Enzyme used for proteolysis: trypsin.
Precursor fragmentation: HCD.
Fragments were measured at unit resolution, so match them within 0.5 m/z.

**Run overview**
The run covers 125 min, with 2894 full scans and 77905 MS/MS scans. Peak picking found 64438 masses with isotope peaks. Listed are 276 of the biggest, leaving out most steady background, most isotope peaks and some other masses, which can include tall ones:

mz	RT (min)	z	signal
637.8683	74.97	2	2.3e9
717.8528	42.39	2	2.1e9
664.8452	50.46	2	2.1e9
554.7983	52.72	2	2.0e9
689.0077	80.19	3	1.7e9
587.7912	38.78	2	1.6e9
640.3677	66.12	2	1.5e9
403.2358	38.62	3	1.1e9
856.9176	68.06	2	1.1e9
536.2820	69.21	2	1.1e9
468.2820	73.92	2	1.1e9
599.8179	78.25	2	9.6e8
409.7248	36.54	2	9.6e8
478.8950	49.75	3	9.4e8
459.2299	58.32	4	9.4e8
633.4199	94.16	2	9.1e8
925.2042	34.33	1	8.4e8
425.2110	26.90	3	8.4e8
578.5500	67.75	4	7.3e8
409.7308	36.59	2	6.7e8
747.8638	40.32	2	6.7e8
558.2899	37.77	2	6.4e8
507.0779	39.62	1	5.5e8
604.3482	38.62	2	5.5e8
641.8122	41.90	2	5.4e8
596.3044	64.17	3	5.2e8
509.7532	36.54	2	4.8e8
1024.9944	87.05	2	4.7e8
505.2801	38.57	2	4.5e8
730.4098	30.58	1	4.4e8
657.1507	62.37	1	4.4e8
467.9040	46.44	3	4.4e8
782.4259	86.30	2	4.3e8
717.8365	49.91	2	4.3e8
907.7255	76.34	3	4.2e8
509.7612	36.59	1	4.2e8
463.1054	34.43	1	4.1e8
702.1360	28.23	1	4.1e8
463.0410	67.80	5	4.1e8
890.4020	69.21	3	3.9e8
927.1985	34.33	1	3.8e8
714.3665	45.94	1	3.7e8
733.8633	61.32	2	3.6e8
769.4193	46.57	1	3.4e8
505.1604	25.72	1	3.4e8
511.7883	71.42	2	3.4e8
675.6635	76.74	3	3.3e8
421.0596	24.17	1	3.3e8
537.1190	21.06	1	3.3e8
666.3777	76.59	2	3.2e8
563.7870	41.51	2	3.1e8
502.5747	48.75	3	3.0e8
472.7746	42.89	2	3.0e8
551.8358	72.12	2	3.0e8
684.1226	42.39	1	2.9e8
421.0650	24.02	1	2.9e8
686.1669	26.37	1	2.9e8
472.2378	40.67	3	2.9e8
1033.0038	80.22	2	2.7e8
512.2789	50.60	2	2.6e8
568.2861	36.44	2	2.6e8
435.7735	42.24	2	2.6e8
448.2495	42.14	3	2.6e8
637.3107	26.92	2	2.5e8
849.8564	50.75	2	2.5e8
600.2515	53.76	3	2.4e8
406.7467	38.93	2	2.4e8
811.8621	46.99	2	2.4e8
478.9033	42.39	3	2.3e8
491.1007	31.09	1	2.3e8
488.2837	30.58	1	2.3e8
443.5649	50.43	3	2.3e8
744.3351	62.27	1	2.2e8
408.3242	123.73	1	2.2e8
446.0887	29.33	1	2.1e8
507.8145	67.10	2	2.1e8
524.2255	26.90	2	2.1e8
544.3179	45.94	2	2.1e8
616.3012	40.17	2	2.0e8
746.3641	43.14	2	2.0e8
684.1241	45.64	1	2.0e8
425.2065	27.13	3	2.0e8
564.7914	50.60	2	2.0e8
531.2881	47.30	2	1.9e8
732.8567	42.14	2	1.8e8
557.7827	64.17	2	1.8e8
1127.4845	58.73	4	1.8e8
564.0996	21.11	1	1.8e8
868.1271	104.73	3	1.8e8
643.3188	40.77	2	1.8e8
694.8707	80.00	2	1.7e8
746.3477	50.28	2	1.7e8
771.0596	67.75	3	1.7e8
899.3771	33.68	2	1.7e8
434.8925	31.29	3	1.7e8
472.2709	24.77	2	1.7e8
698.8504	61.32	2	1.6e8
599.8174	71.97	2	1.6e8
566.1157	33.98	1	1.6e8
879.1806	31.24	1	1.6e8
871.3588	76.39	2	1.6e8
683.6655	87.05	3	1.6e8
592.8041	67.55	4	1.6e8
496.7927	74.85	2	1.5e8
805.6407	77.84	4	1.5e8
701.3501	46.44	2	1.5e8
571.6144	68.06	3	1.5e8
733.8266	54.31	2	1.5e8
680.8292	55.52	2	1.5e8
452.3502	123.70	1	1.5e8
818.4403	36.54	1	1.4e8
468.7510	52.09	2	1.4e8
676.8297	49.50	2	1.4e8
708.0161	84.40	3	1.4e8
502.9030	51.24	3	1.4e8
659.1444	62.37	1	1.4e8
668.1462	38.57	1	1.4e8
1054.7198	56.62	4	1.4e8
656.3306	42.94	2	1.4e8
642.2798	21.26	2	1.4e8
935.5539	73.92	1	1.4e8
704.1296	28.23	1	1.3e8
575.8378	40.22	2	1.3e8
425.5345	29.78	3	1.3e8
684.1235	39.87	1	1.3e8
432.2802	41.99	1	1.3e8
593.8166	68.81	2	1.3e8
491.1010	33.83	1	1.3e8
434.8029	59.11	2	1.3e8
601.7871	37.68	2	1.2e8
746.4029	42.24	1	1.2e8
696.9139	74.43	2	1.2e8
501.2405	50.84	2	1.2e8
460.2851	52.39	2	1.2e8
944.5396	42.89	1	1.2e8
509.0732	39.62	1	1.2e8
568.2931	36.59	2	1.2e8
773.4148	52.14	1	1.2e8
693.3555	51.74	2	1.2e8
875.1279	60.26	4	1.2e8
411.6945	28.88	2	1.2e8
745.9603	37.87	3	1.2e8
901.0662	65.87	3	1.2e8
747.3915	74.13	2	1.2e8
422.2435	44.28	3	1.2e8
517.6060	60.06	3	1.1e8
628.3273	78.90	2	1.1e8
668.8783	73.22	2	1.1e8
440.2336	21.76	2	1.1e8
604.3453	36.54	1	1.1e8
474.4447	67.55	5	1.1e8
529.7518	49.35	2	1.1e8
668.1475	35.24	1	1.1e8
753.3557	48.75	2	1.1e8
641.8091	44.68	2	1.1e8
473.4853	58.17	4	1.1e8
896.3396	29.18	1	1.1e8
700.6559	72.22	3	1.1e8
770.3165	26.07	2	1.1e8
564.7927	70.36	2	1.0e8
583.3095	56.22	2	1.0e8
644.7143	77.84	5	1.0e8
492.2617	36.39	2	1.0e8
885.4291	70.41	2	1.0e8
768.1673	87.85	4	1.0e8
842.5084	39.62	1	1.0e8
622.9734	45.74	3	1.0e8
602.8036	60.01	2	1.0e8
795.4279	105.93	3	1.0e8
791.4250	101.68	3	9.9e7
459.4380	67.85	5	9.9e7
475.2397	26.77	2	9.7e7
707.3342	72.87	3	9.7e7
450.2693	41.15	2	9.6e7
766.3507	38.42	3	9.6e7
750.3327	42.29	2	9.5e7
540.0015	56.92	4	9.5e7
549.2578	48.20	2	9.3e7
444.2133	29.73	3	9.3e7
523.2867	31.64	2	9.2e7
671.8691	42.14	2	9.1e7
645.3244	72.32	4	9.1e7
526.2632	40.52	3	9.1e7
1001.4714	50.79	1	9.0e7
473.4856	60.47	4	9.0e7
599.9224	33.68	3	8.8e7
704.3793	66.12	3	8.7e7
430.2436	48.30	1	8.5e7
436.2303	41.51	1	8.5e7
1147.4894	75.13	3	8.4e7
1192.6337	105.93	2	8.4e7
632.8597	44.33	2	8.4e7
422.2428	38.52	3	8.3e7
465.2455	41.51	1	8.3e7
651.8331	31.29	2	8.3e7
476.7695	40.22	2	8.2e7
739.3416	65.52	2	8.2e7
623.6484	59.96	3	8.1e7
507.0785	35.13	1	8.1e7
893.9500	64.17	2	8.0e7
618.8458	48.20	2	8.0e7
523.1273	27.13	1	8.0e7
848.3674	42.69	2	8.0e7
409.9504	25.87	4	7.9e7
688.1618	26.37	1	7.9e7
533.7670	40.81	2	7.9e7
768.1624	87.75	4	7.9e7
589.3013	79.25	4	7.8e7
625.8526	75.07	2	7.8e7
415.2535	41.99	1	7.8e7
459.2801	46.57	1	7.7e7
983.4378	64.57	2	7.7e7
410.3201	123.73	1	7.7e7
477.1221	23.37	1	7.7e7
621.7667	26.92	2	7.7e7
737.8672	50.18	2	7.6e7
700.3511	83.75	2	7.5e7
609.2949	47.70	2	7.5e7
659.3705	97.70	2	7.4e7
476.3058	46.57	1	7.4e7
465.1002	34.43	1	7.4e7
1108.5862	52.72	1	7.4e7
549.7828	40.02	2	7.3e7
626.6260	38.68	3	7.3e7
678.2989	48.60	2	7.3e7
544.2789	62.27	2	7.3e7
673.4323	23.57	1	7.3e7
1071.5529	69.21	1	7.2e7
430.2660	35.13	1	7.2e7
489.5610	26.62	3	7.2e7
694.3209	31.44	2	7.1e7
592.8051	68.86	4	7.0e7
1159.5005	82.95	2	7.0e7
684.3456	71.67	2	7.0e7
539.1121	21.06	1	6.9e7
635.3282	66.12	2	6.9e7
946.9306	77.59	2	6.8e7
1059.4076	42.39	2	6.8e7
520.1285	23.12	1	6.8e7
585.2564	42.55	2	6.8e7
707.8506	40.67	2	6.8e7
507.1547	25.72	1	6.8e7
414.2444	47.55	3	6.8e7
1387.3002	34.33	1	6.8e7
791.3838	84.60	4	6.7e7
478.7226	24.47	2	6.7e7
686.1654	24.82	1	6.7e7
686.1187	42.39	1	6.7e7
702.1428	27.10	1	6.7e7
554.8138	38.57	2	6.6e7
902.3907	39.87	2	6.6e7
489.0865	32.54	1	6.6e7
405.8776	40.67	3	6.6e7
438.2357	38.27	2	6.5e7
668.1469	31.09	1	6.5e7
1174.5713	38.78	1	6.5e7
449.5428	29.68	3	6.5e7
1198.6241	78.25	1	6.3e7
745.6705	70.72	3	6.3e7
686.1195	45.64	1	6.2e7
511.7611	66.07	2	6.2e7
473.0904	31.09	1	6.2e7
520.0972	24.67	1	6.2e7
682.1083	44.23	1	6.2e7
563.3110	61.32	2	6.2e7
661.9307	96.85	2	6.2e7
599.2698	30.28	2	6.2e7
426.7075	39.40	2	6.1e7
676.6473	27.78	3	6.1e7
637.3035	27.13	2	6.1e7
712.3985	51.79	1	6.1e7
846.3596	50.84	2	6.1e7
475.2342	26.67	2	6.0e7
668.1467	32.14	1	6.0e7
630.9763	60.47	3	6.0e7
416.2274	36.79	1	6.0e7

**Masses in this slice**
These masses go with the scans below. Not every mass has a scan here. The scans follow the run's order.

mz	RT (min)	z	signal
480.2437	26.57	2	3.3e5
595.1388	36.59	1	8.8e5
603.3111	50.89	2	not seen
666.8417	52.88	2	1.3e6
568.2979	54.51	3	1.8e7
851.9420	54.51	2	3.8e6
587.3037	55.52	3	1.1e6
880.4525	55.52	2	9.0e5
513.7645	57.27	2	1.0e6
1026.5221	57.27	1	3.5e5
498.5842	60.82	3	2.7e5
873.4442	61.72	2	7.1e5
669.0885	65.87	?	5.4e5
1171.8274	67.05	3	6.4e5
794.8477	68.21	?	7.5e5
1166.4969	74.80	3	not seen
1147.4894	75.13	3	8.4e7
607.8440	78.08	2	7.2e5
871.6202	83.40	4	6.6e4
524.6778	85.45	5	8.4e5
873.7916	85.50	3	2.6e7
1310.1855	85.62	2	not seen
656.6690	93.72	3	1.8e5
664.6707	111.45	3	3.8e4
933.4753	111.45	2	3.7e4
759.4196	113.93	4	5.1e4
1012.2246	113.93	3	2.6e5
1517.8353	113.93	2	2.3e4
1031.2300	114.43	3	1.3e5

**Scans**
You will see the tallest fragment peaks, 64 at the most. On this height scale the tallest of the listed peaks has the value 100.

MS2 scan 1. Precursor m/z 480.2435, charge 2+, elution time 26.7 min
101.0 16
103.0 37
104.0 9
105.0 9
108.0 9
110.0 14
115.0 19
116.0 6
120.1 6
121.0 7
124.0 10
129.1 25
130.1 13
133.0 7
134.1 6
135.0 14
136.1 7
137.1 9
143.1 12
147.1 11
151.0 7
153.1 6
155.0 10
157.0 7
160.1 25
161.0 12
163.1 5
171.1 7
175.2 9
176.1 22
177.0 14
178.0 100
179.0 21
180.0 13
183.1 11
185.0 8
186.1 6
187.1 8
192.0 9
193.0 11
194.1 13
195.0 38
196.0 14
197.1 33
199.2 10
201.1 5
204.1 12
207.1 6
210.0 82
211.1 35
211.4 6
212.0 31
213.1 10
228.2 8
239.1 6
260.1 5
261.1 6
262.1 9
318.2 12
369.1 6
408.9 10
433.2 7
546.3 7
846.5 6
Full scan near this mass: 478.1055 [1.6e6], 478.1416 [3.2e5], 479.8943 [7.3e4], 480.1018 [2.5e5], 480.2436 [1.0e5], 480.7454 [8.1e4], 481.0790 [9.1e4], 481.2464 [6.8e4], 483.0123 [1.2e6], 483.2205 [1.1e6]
Annotation:
  147.1 y1+
  204.1 y2+
  261.1 y3+
  318.2 y4+
  433.2 y5+
  546.3 y6+
  846.5 y9+
  228.2 b2+
  129.1 y1-H2O+
  187.1 y2-NH3+
  210.0 b2-H2O+
Candidate: LNDALDGGGK - 99%

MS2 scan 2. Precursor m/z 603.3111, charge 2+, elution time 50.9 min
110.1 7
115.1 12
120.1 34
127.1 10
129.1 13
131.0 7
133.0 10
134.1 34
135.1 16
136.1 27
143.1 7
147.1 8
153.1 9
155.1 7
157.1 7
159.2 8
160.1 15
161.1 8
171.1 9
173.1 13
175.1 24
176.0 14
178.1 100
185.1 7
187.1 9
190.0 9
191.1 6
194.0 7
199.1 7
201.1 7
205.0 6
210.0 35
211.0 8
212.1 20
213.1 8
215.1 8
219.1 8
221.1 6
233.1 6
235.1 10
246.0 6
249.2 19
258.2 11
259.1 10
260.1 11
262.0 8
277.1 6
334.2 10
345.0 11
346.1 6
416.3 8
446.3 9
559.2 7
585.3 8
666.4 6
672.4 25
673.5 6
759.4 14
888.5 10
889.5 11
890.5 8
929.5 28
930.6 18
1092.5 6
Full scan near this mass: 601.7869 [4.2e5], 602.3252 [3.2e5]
Annotation:
  175.1 y1+
  446.3 y4+
  672.4 y6+
  759.4 y7+
  929.5 y9+
  1092.5 y10+
  277.1 b2+
  334.2 b3+
  157.1 y1-H2O+
  249.2 a2+
  888.5 a9+
  136.1 immonium Y
  673.5 y6+ 13C
  930.6 y9+ 13C
Candidate: IYGLSPEGVDR - 99%

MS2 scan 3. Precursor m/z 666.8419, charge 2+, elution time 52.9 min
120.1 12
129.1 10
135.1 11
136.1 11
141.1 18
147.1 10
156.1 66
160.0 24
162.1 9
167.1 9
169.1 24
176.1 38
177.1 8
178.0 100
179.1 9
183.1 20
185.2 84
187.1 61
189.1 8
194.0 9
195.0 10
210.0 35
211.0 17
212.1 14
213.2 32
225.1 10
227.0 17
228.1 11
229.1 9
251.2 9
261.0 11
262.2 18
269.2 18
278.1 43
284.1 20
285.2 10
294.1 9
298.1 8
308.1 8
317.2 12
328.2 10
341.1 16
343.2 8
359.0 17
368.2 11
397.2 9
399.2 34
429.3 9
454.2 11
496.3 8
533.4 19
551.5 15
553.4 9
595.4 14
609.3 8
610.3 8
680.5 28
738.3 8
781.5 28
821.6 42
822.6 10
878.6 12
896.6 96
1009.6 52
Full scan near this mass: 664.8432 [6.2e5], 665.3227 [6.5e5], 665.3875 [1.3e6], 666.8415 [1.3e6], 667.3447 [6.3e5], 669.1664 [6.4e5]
Annotation:
  156.1 y1+
  269.2 y2+
  368.2 y3+
  496.3 y4+
  595.4 y5+
  821.6 y7+
  610.3 y11++
  397.2 b4+
  609.3 b6+
  738.3 b7+
  251.2 y2-H2O+
  183.1 a2+
  822.6 y7+ 13C
Candidate: LPADDPEVQVLH - 90%

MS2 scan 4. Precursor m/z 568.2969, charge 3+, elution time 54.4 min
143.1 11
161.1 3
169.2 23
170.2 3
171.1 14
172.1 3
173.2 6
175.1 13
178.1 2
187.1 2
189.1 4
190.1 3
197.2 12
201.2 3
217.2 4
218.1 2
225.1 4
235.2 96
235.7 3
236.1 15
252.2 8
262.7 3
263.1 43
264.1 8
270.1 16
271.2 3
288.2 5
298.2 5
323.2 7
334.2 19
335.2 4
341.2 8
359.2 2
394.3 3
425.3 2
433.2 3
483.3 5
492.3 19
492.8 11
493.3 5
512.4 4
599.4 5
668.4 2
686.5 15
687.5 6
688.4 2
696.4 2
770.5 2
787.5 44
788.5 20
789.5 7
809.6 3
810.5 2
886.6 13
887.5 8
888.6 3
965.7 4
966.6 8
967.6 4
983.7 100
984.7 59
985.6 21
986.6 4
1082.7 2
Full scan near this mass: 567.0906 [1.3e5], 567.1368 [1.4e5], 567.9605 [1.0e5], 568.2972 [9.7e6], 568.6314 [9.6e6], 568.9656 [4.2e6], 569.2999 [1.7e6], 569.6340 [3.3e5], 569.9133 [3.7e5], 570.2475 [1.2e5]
Annotation:
  175.1 y1+
  425.3 y3+
  512.4 y4+
  599.4 y5+
  686.5 y6+
  787.5 y7+
  394.3 y7++
  886.6 y8+
  983.7 y9+
  1082.7 y10+
  263.1 b2+
  334.2 b3+
  668.4 y6-H2O+
  966.6 y9-NH3+
  235.2 a2+
  492.3 y9++ or a5+
  687.5 y6+ 13C
  788.5 y7+ 13C
  887.5 y8+ 13C
  967.6 y9-NH3+ 13C
  984.7 y9+ 13C
Candidate: DFAVSTVPVTSSSHLR - 99%

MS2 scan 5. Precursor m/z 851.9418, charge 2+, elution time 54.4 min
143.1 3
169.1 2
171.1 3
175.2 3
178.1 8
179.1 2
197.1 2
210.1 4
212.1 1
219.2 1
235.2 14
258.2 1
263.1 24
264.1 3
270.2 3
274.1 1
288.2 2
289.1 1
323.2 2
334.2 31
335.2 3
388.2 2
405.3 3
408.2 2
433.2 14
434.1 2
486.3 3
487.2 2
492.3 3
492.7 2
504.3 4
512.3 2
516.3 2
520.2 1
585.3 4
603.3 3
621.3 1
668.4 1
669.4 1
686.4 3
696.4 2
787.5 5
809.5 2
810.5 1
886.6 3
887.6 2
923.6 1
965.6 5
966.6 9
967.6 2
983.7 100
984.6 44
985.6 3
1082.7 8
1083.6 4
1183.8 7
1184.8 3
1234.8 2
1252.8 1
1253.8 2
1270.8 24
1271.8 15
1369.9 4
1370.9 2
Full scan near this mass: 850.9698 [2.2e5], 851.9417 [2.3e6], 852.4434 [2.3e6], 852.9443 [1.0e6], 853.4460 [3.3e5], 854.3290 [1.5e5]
The same neutral mass as scan 4, in a different charge state and at about the same time. The peaks in common include that scan's b3+, y1+, y4+, y6+, y7+, y8+, y9+ and y10+.
Annotation:
  175.2 y1+
  512.3 y4+
  686.4 y6+
  787.5 y7+
  886.6 y8+
  983.7 y9+
  1082.7 y10+
  1183.8 y11+
  1270.8 y12+
  1369.9 y13+
  263.1 b2+
  334.2 b3+
  433.2 b4+
  270.2 y2-H2O+
  965.6 y9-H2O+
  966.6 y9-NH3+
  1253.8 y12-NH3+
  603.3 b6-H2O+
  235.2 a2+
  405.3 a4+
  434.1 b4+ 13C
  887.6 y8+ 13C
  967.6 y9-NH3+ 13C
  984.6 y9+ 13C
  1083.6 y10+ 13C
  1184.8 y11+ 13C
  1271.8 y12+ 13C
  1370.9 y13+ 13C
Candidate: DFAVSTVPVTSSSHLR - 99%

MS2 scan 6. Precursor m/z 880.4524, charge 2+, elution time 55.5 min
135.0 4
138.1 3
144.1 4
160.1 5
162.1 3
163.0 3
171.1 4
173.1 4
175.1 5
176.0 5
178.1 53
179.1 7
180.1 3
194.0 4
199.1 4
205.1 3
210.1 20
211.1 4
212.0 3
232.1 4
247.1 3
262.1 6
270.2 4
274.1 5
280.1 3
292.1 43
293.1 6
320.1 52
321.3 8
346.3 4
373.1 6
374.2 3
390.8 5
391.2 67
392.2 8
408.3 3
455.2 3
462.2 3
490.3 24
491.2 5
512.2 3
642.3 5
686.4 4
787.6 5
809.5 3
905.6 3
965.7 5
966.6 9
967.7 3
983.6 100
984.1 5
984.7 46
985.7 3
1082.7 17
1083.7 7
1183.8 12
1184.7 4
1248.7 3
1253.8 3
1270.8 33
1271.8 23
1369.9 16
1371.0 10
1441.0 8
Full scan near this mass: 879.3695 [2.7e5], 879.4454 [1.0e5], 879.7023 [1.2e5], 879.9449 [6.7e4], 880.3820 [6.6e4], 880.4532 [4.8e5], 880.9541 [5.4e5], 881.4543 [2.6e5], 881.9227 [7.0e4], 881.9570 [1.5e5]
Against scan 5, the neutral mass is about 57.02 Da heavier. Recurring here: scan 5's y1+, y6+, y7+, y9+, y10+, y11+, y12+ and y13+. Moved by the same mass: that scan's b2+ to 320.1, b3+ to 391.2, b4+ to 490.3.
Annotation:
  175.1 y1+
  686.4 y6+
  787.6 y7+
  983.6 y9+
  1082.7 y10+
  1183.8 y11+
  1270.8 y12+
  1369.9 y13+
  1441.0 y14+
  173.1 b1+
  320.1 b2+
  391.2 b3+
  490.3 b4+
  1248.7 b12+
  408.3 y3-NH3+
  965.7 y9-H2O+
  966.6 y9-NH3+
  1253.8 y12-NH3+
  292.1 a2+
  392.2 b3+ 13C
  491.2 b4+ 13C
  967.7 y9-NH3+ 13C
  1083.7 y10+ 13C
  1184.7 y11+ 13C
  1271.8 y12+ 13C
  1371.0 y13+ 13C
Candidate: (+57.02)-DFAVSTVPVTSSSHLR - 70% or D(+57.02)FAVSTVPVTSSSHLR - 20%

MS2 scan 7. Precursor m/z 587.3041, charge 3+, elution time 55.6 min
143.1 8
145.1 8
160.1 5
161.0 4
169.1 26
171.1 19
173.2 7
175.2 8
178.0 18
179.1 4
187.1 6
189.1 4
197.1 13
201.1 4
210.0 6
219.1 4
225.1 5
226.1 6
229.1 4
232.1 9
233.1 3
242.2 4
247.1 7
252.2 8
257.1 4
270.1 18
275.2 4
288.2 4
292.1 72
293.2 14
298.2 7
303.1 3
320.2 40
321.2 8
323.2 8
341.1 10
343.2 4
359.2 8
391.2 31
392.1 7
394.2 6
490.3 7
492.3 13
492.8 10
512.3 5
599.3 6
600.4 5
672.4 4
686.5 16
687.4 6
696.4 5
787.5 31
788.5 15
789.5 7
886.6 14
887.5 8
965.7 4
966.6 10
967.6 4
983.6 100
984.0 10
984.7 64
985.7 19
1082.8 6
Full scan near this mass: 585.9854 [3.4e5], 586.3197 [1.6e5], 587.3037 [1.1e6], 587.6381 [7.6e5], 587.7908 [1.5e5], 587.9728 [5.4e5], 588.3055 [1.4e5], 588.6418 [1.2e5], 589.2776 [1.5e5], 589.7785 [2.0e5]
Compared with scan 5, the neutral mass is about 57.02 Da heavier. The peaks in common include scan 5's y1+, y4+, y6+, y7+, y8+, y9+ and y10+. Shifted by that mass: that scan's b2+ to 320.2, b3+ to 391.2, b4+ to 490.3.
Annotation:
  175.2 y1+
  512.3 y4+
  599.3 y5+
  686.5 y6+
  787.5 y7+
  886.6 y8+
  983.6 y9+
  492.3 y9++
  1082.8 y10+
  173.2 b1+
  320.2 b2+
  391.2 b3+
  490.3 b4+
  966.6 y9-NH3+
  292.1 a2+
  392.1 b3+ 13C
  687.4 y6+ 13C
  788.5 y7+ 13C
  887.5 y8+ 13C
  967.6 y9-NH3+ 13C
Candidate: (+57.02)-DFAVSTVPVTSSSHLR - 80% or D(+57.02)FAVSTVPVTSSSHLR - 10%

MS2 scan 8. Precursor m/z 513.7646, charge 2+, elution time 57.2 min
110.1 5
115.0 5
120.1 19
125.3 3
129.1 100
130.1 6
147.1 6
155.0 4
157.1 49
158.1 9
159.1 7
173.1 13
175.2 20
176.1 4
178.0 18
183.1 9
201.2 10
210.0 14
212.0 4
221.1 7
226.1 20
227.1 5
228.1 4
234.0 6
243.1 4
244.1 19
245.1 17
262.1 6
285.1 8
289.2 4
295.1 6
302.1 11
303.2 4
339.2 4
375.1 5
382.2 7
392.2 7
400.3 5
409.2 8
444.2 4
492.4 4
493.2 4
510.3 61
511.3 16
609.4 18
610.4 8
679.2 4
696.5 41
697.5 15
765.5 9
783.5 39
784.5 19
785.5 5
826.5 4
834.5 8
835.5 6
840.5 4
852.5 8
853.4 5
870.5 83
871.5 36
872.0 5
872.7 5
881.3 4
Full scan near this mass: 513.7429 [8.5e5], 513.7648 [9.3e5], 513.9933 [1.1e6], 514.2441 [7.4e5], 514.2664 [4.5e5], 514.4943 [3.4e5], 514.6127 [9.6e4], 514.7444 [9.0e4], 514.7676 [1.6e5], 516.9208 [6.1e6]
Annotation:
  175.2 y1+
  262.1 y2+
  409.2 y3+
  510.3 y4+
  609.4 y5+
  696.5 y6+
  783.5 y7+
  870.5 y8+
  157.1 b1+
  244.1 b2+
  852.5 b8+
  492.4 y4-H2O+
  226.1 b2-H2O+
  400.3 b4-H2O+
  834.5 b8-H2O+
  129.1 a1+
  765.5 b7+ or y7-H2O+
  120.1 immonium F
  511.3 y4+ 13C
  610.4 y5+ 13C
  697.5 y6+ 13C
  784.5 y7+ 13C
  871.5 y8+ 13C
Candidate: (+43.01)-LSSSVTFSR - 85%

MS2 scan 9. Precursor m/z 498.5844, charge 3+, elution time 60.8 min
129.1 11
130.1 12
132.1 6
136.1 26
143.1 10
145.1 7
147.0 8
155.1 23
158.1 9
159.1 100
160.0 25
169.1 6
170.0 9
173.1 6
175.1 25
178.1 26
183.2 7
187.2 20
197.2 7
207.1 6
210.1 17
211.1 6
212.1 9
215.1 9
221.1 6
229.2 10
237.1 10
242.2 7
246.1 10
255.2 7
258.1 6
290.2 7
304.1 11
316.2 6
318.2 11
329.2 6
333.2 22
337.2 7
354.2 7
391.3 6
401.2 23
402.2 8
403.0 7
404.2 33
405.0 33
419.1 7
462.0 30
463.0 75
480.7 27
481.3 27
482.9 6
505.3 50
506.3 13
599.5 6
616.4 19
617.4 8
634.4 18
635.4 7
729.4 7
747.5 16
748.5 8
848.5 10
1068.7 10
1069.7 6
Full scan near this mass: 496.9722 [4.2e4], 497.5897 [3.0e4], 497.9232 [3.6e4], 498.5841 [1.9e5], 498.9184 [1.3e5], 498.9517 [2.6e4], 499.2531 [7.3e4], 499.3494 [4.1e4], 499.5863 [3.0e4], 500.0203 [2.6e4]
Annotation:
  175.1 y1+
  246.1 y2+
  333.2 y3+
  404.2 y4+
  505.3 y5+
  634.4 y6+
  848.5 y8+
  1068.7 y10+
  143.1 b2+
  329.2 b3+
  158.1 y1-NH3+
  229.2 y2-NH3+
  316.2 y3-NH3+
  747.5 y7+ or b7+
  136.1 immonium Y
  159.1 immonium W
  635.4 y6+ 13C
  1069.7 y10+ 13C
Candidate: AAWPGYTLETASAR - 99%

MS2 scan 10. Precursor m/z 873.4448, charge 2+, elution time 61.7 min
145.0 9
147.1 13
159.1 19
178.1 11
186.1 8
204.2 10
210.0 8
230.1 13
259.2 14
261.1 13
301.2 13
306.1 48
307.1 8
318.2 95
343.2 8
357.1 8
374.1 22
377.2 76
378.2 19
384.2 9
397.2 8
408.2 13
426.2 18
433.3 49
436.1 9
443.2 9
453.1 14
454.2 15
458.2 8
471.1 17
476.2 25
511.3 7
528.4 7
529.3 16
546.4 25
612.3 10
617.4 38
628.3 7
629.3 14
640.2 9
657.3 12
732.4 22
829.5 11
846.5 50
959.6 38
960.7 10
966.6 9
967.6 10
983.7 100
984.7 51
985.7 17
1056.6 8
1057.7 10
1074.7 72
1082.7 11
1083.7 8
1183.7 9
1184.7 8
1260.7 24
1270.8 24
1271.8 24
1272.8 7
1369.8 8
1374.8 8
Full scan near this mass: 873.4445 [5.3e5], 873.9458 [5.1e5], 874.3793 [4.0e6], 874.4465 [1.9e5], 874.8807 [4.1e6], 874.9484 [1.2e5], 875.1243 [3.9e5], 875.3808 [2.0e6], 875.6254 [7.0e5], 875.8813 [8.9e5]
Relative to scan 5, this peptide measures about 43.01 Da heavier. Shared peaks include scan 5's y9+, y10+, y11+, y12+ and y13+. Shifted by that mass: that scan's b2+ to 306.1, b3+ to 377.2, b4+ to 476.2.
Annotation:
  983.7 y9+
  1082.7 y10+
  1183.7 y11+
  1270.8 y12+
  1369.8 y13+
  159.1 b1+
  306.1 b2+
  377.2 b3+
  476.2 b4+
  959.6 b9+
  408.2 y3-NH3+
  966.6 y9-NH3+
  458.2 b4-H2O+
  378.2 b3+ 13C
  960.7 b9+ 13C
  984.7 y9+ 13C
  1083.7 y10+ 13C
  1184.7 y11+ 13C
  1271.8 y12+ 13C
Candidate: (+43.01)-DFAVSTVPVTSSSHLR - 75%

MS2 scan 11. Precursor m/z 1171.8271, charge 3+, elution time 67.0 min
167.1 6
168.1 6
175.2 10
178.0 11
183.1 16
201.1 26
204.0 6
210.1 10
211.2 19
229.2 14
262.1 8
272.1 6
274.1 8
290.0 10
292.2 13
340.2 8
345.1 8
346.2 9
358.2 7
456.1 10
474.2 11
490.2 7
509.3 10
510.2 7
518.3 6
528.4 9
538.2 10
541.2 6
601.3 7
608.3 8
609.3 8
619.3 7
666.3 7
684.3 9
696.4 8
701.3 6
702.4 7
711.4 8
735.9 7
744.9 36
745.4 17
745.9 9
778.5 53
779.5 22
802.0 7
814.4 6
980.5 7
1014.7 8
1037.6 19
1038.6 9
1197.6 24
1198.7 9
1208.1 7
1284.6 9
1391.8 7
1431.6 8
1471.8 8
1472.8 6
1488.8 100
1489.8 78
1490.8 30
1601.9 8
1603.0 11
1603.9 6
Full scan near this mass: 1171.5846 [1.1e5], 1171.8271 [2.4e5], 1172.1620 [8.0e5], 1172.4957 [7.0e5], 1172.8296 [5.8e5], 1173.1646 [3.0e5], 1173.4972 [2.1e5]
Annotation:
  175.2 y1+
  346.2 y3+
  509.3 y4+
  608.3 y5+
  778.5 y7+
  980.5 y9+
  1037.6 y10+
  1197.6 y11+
  1391.8 y12+
  696.4 y12++
  1488.8 y13+
  744.9 y13++
  1601.9 y14+
  1208.1 y20++
  229.2 b2+
  358.2 b3+
  518.3 b4+
  619.3 b5+
  1471.8 y13-NH3+
  211.2 b2-H2O+
  340.2 b3-H2O+
  601.3 b5-H2O+
  702.4 b6-H2O+
  201.1 a2+
  779.5 y7+ 13C
  1038.6 y10+ 13C
  1198.7 y11+ 13C
  1472.8 y13-NH3+ 13C
  1489.8 y13+ 13C
Candidate: EVEC(+57.02)TTYSEIC(+57.02)TM(+15.99)EYIPH(+57.02)C(+57.02)GSDGIVYGNR - 80% or EVEC(+57.02)TTYSEIC(+57.02)TM(+15.99)EYLPH(+57.02)C(+57.02)GSDGIVYGNR - 10%

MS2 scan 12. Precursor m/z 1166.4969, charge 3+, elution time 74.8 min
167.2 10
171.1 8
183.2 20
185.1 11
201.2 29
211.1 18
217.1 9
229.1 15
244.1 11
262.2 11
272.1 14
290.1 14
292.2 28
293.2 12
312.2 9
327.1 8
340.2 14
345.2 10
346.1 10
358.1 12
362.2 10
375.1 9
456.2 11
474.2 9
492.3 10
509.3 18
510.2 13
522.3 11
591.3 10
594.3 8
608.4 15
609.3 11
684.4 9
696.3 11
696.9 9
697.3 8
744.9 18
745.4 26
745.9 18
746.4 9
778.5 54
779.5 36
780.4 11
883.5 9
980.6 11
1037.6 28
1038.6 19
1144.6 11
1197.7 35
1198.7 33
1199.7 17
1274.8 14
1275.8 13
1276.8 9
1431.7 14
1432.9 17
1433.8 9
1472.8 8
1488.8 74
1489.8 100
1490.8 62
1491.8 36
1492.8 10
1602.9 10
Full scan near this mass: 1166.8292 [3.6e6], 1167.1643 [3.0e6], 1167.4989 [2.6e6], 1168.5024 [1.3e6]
Annotation:
  509.3 y4+
  608.4 y5+
  778.5 y7+
  980.6 y9+
  1037.6 y10+
  1197.7 y11+
  1488.8 y13+
  744.9 y13++
  229.1 b2+
  492.3 y4-NH3+
  211.1 b2-H2O+
  340.2 b3-H2O+
  201.2 a2+
  591.3 a5+ or y5-NH3+
  1038.6 y10+ 13C
Candidate: EVEC(+57.02)TTYSEIC(+57.02)TMEYLPH(+57.02)C(+57.02)GSDGIVYGNR - 40%

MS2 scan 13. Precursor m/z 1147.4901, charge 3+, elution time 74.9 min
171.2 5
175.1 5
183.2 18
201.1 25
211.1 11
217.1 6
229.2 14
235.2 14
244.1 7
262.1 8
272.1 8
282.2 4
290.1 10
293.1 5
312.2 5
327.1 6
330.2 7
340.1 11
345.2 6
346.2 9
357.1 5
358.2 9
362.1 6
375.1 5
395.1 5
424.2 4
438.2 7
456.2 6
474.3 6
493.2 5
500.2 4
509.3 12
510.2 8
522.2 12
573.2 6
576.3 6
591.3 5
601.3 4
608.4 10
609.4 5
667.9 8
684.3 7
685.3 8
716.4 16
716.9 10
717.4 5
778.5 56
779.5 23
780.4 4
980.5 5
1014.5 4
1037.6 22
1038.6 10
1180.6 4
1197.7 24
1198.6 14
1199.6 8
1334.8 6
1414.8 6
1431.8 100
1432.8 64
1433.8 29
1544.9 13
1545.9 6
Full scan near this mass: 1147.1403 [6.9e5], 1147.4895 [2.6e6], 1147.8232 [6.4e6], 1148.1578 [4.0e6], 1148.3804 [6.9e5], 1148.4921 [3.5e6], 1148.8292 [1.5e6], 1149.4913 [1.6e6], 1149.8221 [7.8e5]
Annotation:
  175.1 y1+
  346.2 y3+
  509.3 y4+
  608.4 y5+
  778.5 y7+
  980.5 y9+
  1037.6 y10+
  1197.7 y11+
  1334.8 y12+
  667.9 y12++
  1431.8 y13+
  716.4 y13++
  1544.9 y14+
  229.2 b2+
  358.2 b3+
  1180.6 y11-NH3+
  1414.8 y13-NH3+
  211.1 b2-H2O+
  500.2 b4-H2O+
  601.3 b5-H2O+
  330.2 a3+
  609.4 y5+ 13C
  779.5 y7+ 13C
  1038.6 y10+ 13C
  1198.6 y11+ 13C
  1432.8 y13+ 13C
  1545.9 y14+ 13C
Candidate: EVEC(+57.02)TTYSEIC(+57.02)TMEYIPHC(+57.02)GSDGIVYGNR - 90%

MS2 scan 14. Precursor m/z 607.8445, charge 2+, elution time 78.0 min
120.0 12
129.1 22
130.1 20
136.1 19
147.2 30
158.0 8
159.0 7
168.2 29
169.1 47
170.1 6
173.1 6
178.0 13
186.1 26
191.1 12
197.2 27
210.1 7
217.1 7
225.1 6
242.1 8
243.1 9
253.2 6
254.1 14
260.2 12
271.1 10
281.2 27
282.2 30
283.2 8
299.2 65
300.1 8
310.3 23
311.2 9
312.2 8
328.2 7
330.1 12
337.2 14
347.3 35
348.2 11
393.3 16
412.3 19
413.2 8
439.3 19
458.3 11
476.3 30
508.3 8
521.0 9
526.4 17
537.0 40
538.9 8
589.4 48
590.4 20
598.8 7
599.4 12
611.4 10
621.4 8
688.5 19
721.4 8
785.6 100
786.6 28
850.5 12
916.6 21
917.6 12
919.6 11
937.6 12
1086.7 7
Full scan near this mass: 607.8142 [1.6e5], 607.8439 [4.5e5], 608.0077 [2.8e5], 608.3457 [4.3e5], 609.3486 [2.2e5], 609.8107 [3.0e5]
Annotation:
  147.2 y1+
  260.2 y2+
  347.3 y3+
  476.3 y4+
  589.4 y5+
  688.5 y6+
  785.6 y7+
  393.3 y7++
  916.6 y8+
  1086.7 y10+
  186.1 b2+
  299.2 b3+
  129.1 y1-H2O+
  242.1 y2-H2O+
  458.3 y4-H2O+
  168.2 b2-H2O+
  169.1 b2-NH3+
  281.2 b3-H2O+
  282.2 b3-NH3+
  412.3 b4-H2O+
  721.4 b7-H2O+
  850.5 b8-H2O+
  937.6 b9-H2O+
  271.1 a3+
  598.8 precursor-H2O++
  590.4 y5+ 13C
  786.6 y7+ 13C
  917.6 y8+ 13C
Candidate: QGLMPVLESLK - 99%

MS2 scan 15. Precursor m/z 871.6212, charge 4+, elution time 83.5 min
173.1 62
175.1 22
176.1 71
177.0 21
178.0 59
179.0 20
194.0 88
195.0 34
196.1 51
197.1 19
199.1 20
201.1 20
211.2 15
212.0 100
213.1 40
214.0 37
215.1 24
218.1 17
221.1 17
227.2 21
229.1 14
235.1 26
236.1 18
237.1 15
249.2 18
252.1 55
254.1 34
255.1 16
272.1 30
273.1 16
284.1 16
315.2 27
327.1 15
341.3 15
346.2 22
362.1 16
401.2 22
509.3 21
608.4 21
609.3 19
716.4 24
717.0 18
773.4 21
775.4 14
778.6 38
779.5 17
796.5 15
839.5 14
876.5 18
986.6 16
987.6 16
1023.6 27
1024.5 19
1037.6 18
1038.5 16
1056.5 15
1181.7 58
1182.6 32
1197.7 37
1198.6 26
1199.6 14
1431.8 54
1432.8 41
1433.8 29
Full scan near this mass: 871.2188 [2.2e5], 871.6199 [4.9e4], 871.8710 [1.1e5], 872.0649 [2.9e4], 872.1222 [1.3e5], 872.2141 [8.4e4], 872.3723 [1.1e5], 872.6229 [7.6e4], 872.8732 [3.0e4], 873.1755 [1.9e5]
Annotation: -
Candidate: not identified

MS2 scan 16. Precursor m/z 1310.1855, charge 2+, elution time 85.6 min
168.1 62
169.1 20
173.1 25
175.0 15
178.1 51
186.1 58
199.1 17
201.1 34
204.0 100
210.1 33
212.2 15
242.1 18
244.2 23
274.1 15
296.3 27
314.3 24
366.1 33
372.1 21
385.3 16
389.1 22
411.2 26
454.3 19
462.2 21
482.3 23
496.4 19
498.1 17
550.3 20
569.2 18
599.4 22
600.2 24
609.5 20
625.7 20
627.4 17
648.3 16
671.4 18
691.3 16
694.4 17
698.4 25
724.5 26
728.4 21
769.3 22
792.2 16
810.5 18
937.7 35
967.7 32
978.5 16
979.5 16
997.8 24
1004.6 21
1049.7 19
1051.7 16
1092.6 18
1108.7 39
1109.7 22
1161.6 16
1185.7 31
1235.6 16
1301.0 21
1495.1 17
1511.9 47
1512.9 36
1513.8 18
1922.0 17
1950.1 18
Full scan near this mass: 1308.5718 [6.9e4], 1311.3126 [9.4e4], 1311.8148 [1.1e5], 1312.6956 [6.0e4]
Annotation:
  462.2 y4+
  769.3 y7+
  937.7 y9+
  1185.7 y11+
  1511.9 y14+
  1922.0 y17+
  201.1 b2+
  314.3 b3+
  627.4 b6+
  698.4 b7+
  1108.7 b10+
  1950.1 b18+
  244.2 y2-H2O+
  296.3 b3-H2O+
  496.4 b5-H2O+
  609.5 b6-H2O+
  173.1 a2+
  385.3 a4+
  599.4 a6+
  967.7 a9+
  1109.7 b10+ 13C
  1512.9 y14+ 13C
Candidate: SLLVTLAC(+57.02)HLPNDFTPAVHASLDK - 90%

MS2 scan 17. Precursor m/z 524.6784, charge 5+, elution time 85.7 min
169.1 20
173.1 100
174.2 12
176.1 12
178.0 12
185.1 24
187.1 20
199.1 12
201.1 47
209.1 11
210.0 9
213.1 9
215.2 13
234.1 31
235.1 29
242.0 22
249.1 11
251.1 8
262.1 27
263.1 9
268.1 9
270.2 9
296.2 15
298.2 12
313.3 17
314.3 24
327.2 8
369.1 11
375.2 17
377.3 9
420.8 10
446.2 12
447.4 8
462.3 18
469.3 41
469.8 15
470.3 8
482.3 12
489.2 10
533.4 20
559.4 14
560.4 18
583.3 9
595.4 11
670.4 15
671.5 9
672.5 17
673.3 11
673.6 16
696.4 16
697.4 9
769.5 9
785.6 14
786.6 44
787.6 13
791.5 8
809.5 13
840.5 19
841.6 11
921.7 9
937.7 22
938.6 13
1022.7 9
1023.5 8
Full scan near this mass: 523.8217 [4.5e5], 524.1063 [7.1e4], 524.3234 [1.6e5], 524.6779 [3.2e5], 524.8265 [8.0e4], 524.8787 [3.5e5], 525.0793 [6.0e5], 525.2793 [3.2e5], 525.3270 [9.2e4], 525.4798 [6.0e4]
The same neutral mass as scan 16, at another charge and at about the same time. The peaks in common include that scan's b2+, b3+, y4+, y7+ and y9+.
Annotation:
  262.1 y2+
  375.2 y3+
  462.3 y4+
  533.4 y5+
  670.4 y6+
  769.5 y7+
  840.5 y8+
  937.7 y9+
  469.3 y9++
  201.1 b2+
  314.3 b3+
  791.5 b14++
  296.2 b3-H2O+
  173.1 a2+
  841.6 y8+ 13C
  938.6 y9+ 13C
Candidate: SLLVTLAC(+57.02)HLPNDFTPAVHASLDK - 90%

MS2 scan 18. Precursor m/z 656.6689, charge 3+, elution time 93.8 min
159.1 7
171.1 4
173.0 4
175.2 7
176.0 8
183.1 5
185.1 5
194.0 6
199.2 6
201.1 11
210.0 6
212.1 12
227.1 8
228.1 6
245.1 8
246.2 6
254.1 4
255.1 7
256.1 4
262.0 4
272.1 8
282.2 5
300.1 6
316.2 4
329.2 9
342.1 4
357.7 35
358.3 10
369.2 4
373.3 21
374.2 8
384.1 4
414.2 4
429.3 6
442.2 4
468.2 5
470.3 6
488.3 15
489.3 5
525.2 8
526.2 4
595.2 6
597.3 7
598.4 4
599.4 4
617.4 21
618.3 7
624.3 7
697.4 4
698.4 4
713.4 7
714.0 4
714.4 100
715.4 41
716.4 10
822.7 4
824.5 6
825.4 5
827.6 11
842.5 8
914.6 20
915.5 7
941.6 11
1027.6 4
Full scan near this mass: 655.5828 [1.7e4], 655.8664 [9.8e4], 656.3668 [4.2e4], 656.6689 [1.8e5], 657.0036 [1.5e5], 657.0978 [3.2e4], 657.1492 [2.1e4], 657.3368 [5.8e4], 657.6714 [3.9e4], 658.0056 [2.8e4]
Annotation:
  175.2 y1+
  373.3 y3+
  488.3 y4+
  617.4 y5+
  714.4 y6+
  357.7 y6++
  827.6 y7+
  914.6 y8+
  1027.6 y9+
  414.2 b5+
  713.4 b8+
  941.6 b10+
  697.4 y6-NH3+
  824.5 b9-H2O+
  842.5 b9+ or y15++
  374.2 y3+ 13C
  489.3 y4+ 13C
  618.3 y5+ 13C
  715.4 y6+ 13C
  915.5 y8+ 13C
Candidate: GGLGEEVAEVLSIPEDTPR - 99%

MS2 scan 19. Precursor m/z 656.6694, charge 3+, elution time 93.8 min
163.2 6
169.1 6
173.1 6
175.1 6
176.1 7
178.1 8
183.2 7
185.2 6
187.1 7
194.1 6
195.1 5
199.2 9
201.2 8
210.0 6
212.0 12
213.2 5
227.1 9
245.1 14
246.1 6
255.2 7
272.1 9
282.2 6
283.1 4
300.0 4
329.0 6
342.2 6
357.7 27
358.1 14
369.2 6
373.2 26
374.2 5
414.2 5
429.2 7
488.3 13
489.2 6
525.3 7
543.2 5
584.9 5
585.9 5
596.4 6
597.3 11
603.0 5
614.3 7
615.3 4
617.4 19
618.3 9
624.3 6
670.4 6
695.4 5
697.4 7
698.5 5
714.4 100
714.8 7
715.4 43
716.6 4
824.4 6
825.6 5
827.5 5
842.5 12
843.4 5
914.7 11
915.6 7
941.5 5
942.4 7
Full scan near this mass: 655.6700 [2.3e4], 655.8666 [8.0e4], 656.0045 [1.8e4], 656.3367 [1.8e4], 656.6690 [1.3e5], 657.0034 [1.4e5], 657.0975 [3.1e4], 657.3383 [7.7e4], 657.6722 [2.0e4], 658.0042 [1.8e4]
The same precursor as scan 18 and at about the same time. The peaks in common include scan 18's y1+, y3+, y4+, y5+, y6+, y6++, y7+ and y8+.
Annotation:
  175.1 y1+
  272.1 y2+
  373.2 y3+
  488.3 y4+
  617.4 y5+
  714.4 y6+
  358.1 y6++
  827.5 y7+
  914.7 y8+
  543.2 b6+
  941.5 b10+
  525.3 b6-H2O+
  842.5 b9+ or y15++
  374.2 y3+ 13C
  618.3 y5+ 13C
  915.6 y8+ 13C
Candidate: GGLGEEVAEVLSIPEDTPR - 99%

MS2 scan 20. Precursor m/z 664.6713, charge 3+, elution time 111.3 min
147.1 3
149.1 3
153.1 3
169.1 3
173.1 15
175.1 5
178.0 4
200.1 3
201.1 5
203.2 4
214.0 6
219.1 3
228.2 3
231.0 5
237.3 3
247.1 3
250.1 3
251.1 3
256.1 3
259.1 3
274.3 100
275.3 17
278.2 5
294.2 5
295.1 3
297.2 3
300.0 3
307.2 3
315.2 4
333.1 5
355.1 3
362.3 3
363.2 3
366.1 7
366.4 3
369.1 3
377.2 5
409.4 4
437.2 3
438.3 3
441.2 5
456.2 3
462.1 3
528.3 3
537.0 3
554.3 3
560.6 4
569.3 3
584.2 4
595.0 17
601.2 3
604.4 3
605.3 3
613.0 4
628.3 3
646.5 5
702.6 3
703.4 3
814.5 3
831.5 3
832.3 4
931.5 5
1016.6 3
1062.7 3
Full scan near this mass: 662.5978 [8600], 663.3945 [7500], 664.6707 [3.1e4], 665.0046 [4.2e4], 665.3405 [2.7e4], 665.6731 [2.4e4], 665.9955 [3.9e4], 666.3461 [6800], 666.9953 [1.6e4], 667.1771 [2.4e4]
Annotation:
  147.1 y1+
  294.2 y2+
  441.2 y3+
  554.3 y4+
  831.5 y6+
  646.5 y10++
  201.1 b2+
  832.3 b8+
  931.5 b9+
  355.1 b4-H2O+
  456.2 b5-H2O+
  584.2 b6-H2O+
  173.1 a2+
Candidate: SLDGTQVMVMVNYIFFK - 99%

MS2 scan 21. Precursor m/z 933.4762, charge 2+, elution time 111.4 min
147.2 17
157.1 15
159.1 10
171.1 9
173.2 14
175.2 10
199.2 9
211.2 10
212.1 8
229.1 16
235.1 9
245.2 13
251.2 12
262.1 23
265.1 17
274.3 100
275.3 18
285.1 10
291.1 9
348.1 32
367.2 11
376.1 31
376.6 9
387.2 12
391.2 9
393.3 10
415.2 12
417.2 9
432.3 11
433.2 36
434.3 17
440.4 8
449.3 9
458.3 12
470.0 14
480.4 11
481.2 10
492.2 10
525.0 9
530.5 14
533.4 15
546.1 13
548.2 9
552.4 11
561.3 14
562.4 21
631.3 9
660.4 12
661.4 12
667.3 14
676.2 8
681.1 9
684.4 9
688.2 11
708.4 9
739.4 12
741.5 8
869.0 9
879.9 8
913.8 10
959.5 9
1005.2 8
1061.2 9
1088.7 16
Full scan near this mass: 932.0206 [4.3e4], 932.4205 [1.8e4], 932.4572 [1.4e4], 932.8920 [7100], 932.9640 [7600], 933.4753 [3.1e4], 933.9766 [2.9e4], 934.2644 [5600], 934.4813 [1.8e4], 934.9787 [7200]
Annotation:
  147.2 y1+
  262.1 y2+
  561.3 y4+
  660.4 y5+
  229.1 b2+
  376.1 b3+
  433.2 b4+
  546.1 b5+
  959.5 y8-H2O+
  415.2 b4-H2O+
  348.1 a3+
  159.1 immonium W
Candidate: (+42.01)-ADFGISAGQFVAVIWDK - 99%

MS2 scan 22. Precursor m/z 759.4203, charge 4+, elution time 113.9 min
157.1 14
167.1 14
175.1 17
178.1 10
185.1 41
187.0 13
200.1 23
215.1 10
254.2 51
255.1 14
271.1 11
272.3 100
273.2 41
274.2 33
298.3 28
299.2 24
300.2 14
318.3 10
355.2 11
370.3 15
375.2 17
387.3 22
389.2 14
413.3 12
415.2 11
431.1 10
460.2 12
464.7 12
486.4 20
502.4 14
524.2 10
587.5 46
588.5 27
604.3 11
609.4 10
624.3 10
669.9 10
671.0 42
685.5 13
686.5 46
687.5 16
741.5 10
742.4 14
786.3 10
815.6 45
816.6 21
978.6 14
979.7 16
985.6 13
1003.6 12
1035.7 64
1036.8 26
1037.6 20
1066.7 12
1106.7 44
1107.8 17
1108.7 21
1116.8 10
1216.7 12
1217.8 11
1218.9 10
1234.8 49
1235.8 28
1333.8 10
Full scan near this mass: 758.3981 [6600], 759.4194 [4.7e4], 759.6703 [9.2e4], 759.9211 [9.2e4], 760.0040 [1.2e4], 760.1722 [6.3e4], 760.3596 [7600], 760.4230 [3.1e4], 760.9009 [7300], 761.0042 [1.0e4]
Annotation:
  175.1 y1+
  387.3 y3+
  486.4 y4+
  587.5 y5+
  686.5 y6+
  815.6 y7+
  978.6 y8+
  1035.7 y9+
  1106.7 y10+
  1234.8 y11+
  1333.8 y12+
  185.1 b2+
  298.3 b3+
  502.4 b5+
  1003.6 b11+
  1116.8 b12+
  370.3 y3-NH3+
  1216.7 y11-H2O+
  167.1 b2-H2O+
  985.6 b11-H2O+
  157.1 a2+ or y1-H2O+
  687.5 y6+ 13C
  816.6 y7+ 13C
  1036.8 y9+ 13C
  1107.8 y10+ 13C
  1235.8 y11+ 13C
Candidate: IALFGATGNTGLTTLAQAVQAGYEVTVLVR - 99%

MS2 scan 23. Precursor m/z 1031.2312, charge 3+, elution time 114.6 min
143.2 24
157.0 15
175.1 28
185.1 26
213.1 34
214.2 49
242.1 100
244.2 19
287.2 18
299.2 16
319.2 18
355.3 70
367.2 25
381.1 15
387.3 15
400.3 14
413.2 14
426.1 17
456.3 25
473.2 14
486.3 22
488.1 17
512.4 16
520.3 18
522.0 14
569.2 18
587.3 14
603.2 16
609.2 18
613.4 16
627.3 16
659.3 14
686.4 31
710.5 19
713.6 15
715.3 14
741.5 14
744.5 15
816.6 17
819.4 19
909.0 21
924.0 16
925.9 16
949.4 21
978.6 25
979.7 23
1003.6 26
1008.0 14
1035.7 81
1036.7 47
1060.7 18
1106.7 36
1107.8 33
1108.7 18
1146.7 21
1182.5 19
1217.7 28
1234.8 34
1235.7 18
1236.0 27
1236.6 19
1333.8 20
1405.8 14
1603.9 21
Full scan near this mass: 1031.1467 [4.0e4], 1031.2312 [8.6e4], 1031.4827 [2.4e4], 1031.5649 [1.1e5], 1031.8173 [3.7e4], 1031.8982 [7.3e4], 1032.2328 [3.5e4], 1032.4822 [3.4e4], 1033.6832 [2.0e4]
Against scan 22, the neutral mass is about 57.02 Da heavier. The peaks in common include that scan's y3+, y4+, y6+, y8+, y9+, y10+, y11+ and y12+. Shifted by that mass: that scan's b2+ to 242.1, b3+ to 355.3, b11+ to 1060.7.
Annotation:
  175.1 y1+
  387.3 y3+
  486.3 y4+
  686.4 y6+
  978.6 y8+
  1035.7 y9+
  1106.7 y10+
  1234.8 y11+
  1333.8 y12+
  1603.9 y15+
  242.1 b2+
  355.3 b3+
  1003.6 b10+
  1060.7 b11+
  1217.7 y11-NH3+
  143.2 a1+
  214.2 a2+
  587.3 y5+ or b12++
  1036.7 y9+ 13C
  1235.7 y11+ 13C
Candidate: (+57.02)-IALFGATGNTGLTTLAQAVQAGYEVTVLVR - 70%

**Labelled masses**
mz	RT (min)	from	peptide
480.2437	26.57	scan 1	LNDALDGGGK
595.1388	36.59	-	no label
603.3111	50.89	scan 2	IYGLSPEGVDR
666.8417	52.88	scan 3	LPADDPEVQVLH
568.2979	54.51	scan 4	DFAVSTVPVTSSSHLR
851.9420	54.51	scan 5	DFAVSTVPVTSSSHLR
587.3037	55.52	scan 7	(+57.02)-DFAVSTVPVTSSSHLR (site uncertain)
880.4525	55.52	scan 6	(+57.02)-DFAVSTVPVTSSSHLR (site uncertain)
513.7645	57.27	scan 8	(+43.01)-LSSSVTFSR
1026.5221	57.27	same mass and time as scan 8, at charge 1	(+43.01)-LSSSVTFSR
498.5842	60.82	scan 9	AAWPGYTLETASAR
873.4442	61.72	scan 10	(+43.01)-DFAVSTVPVTSSSHLR (uncertain)
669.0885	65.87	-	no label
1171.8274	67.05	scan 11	EVEC(+57.02)TTYSEIC(+57.02)TM(+15.99)EYIPH(+57.02)C(+57.02)GSDGIVYGNR (I or L uncertain)
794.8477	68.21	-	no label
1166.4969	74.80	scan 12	EVEC(+57.02)TTYSEIC(+57.02)TMEYLPH(+57.02)C(+57.02)GSDGIVYGNR (only a guess)
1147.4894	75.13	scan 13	EVEC(+57.02)TTYSEIC(+57.02)TMEYIPHC(+57.02)GSDGIVYGNR
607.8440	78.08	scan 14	QGLMPVLESLK
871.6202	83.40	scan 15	no label
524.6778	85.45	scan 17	SLLVTLAC(+57.02)HLPNDFTPAVHASLDK
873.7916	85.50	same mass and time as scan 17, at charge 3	SLLVTLAC(+57.02)HLPNDFTPAVHASLDK
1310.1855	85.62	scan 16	SLLVTLAC(+57.02)HLPNDFTPAVHASLDK
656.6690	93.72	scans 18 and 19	GGLGEEVAEVLSIPEDTPR
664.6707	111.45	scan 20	SLDGTQVMVMVNYIFFK
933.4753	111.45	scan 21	(+42.01)-ADFGISAGQFVAVIWDK
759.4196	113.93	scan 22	IALFGATGNTGLTTLAQAVQAGYEVTVLVR
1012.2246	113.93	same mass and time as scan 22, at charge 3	IALFGATGNTGLTTLAQAVQAGYEVTVLVR
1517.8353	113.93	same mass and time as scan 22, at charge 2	IALFGATGNTGLTTLAQAVQAGYEVTVLVR
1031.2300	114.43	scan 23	(+57.02)-IALFGATGNTGLTTLAQAVQAGYEVTVLVR (uncertain)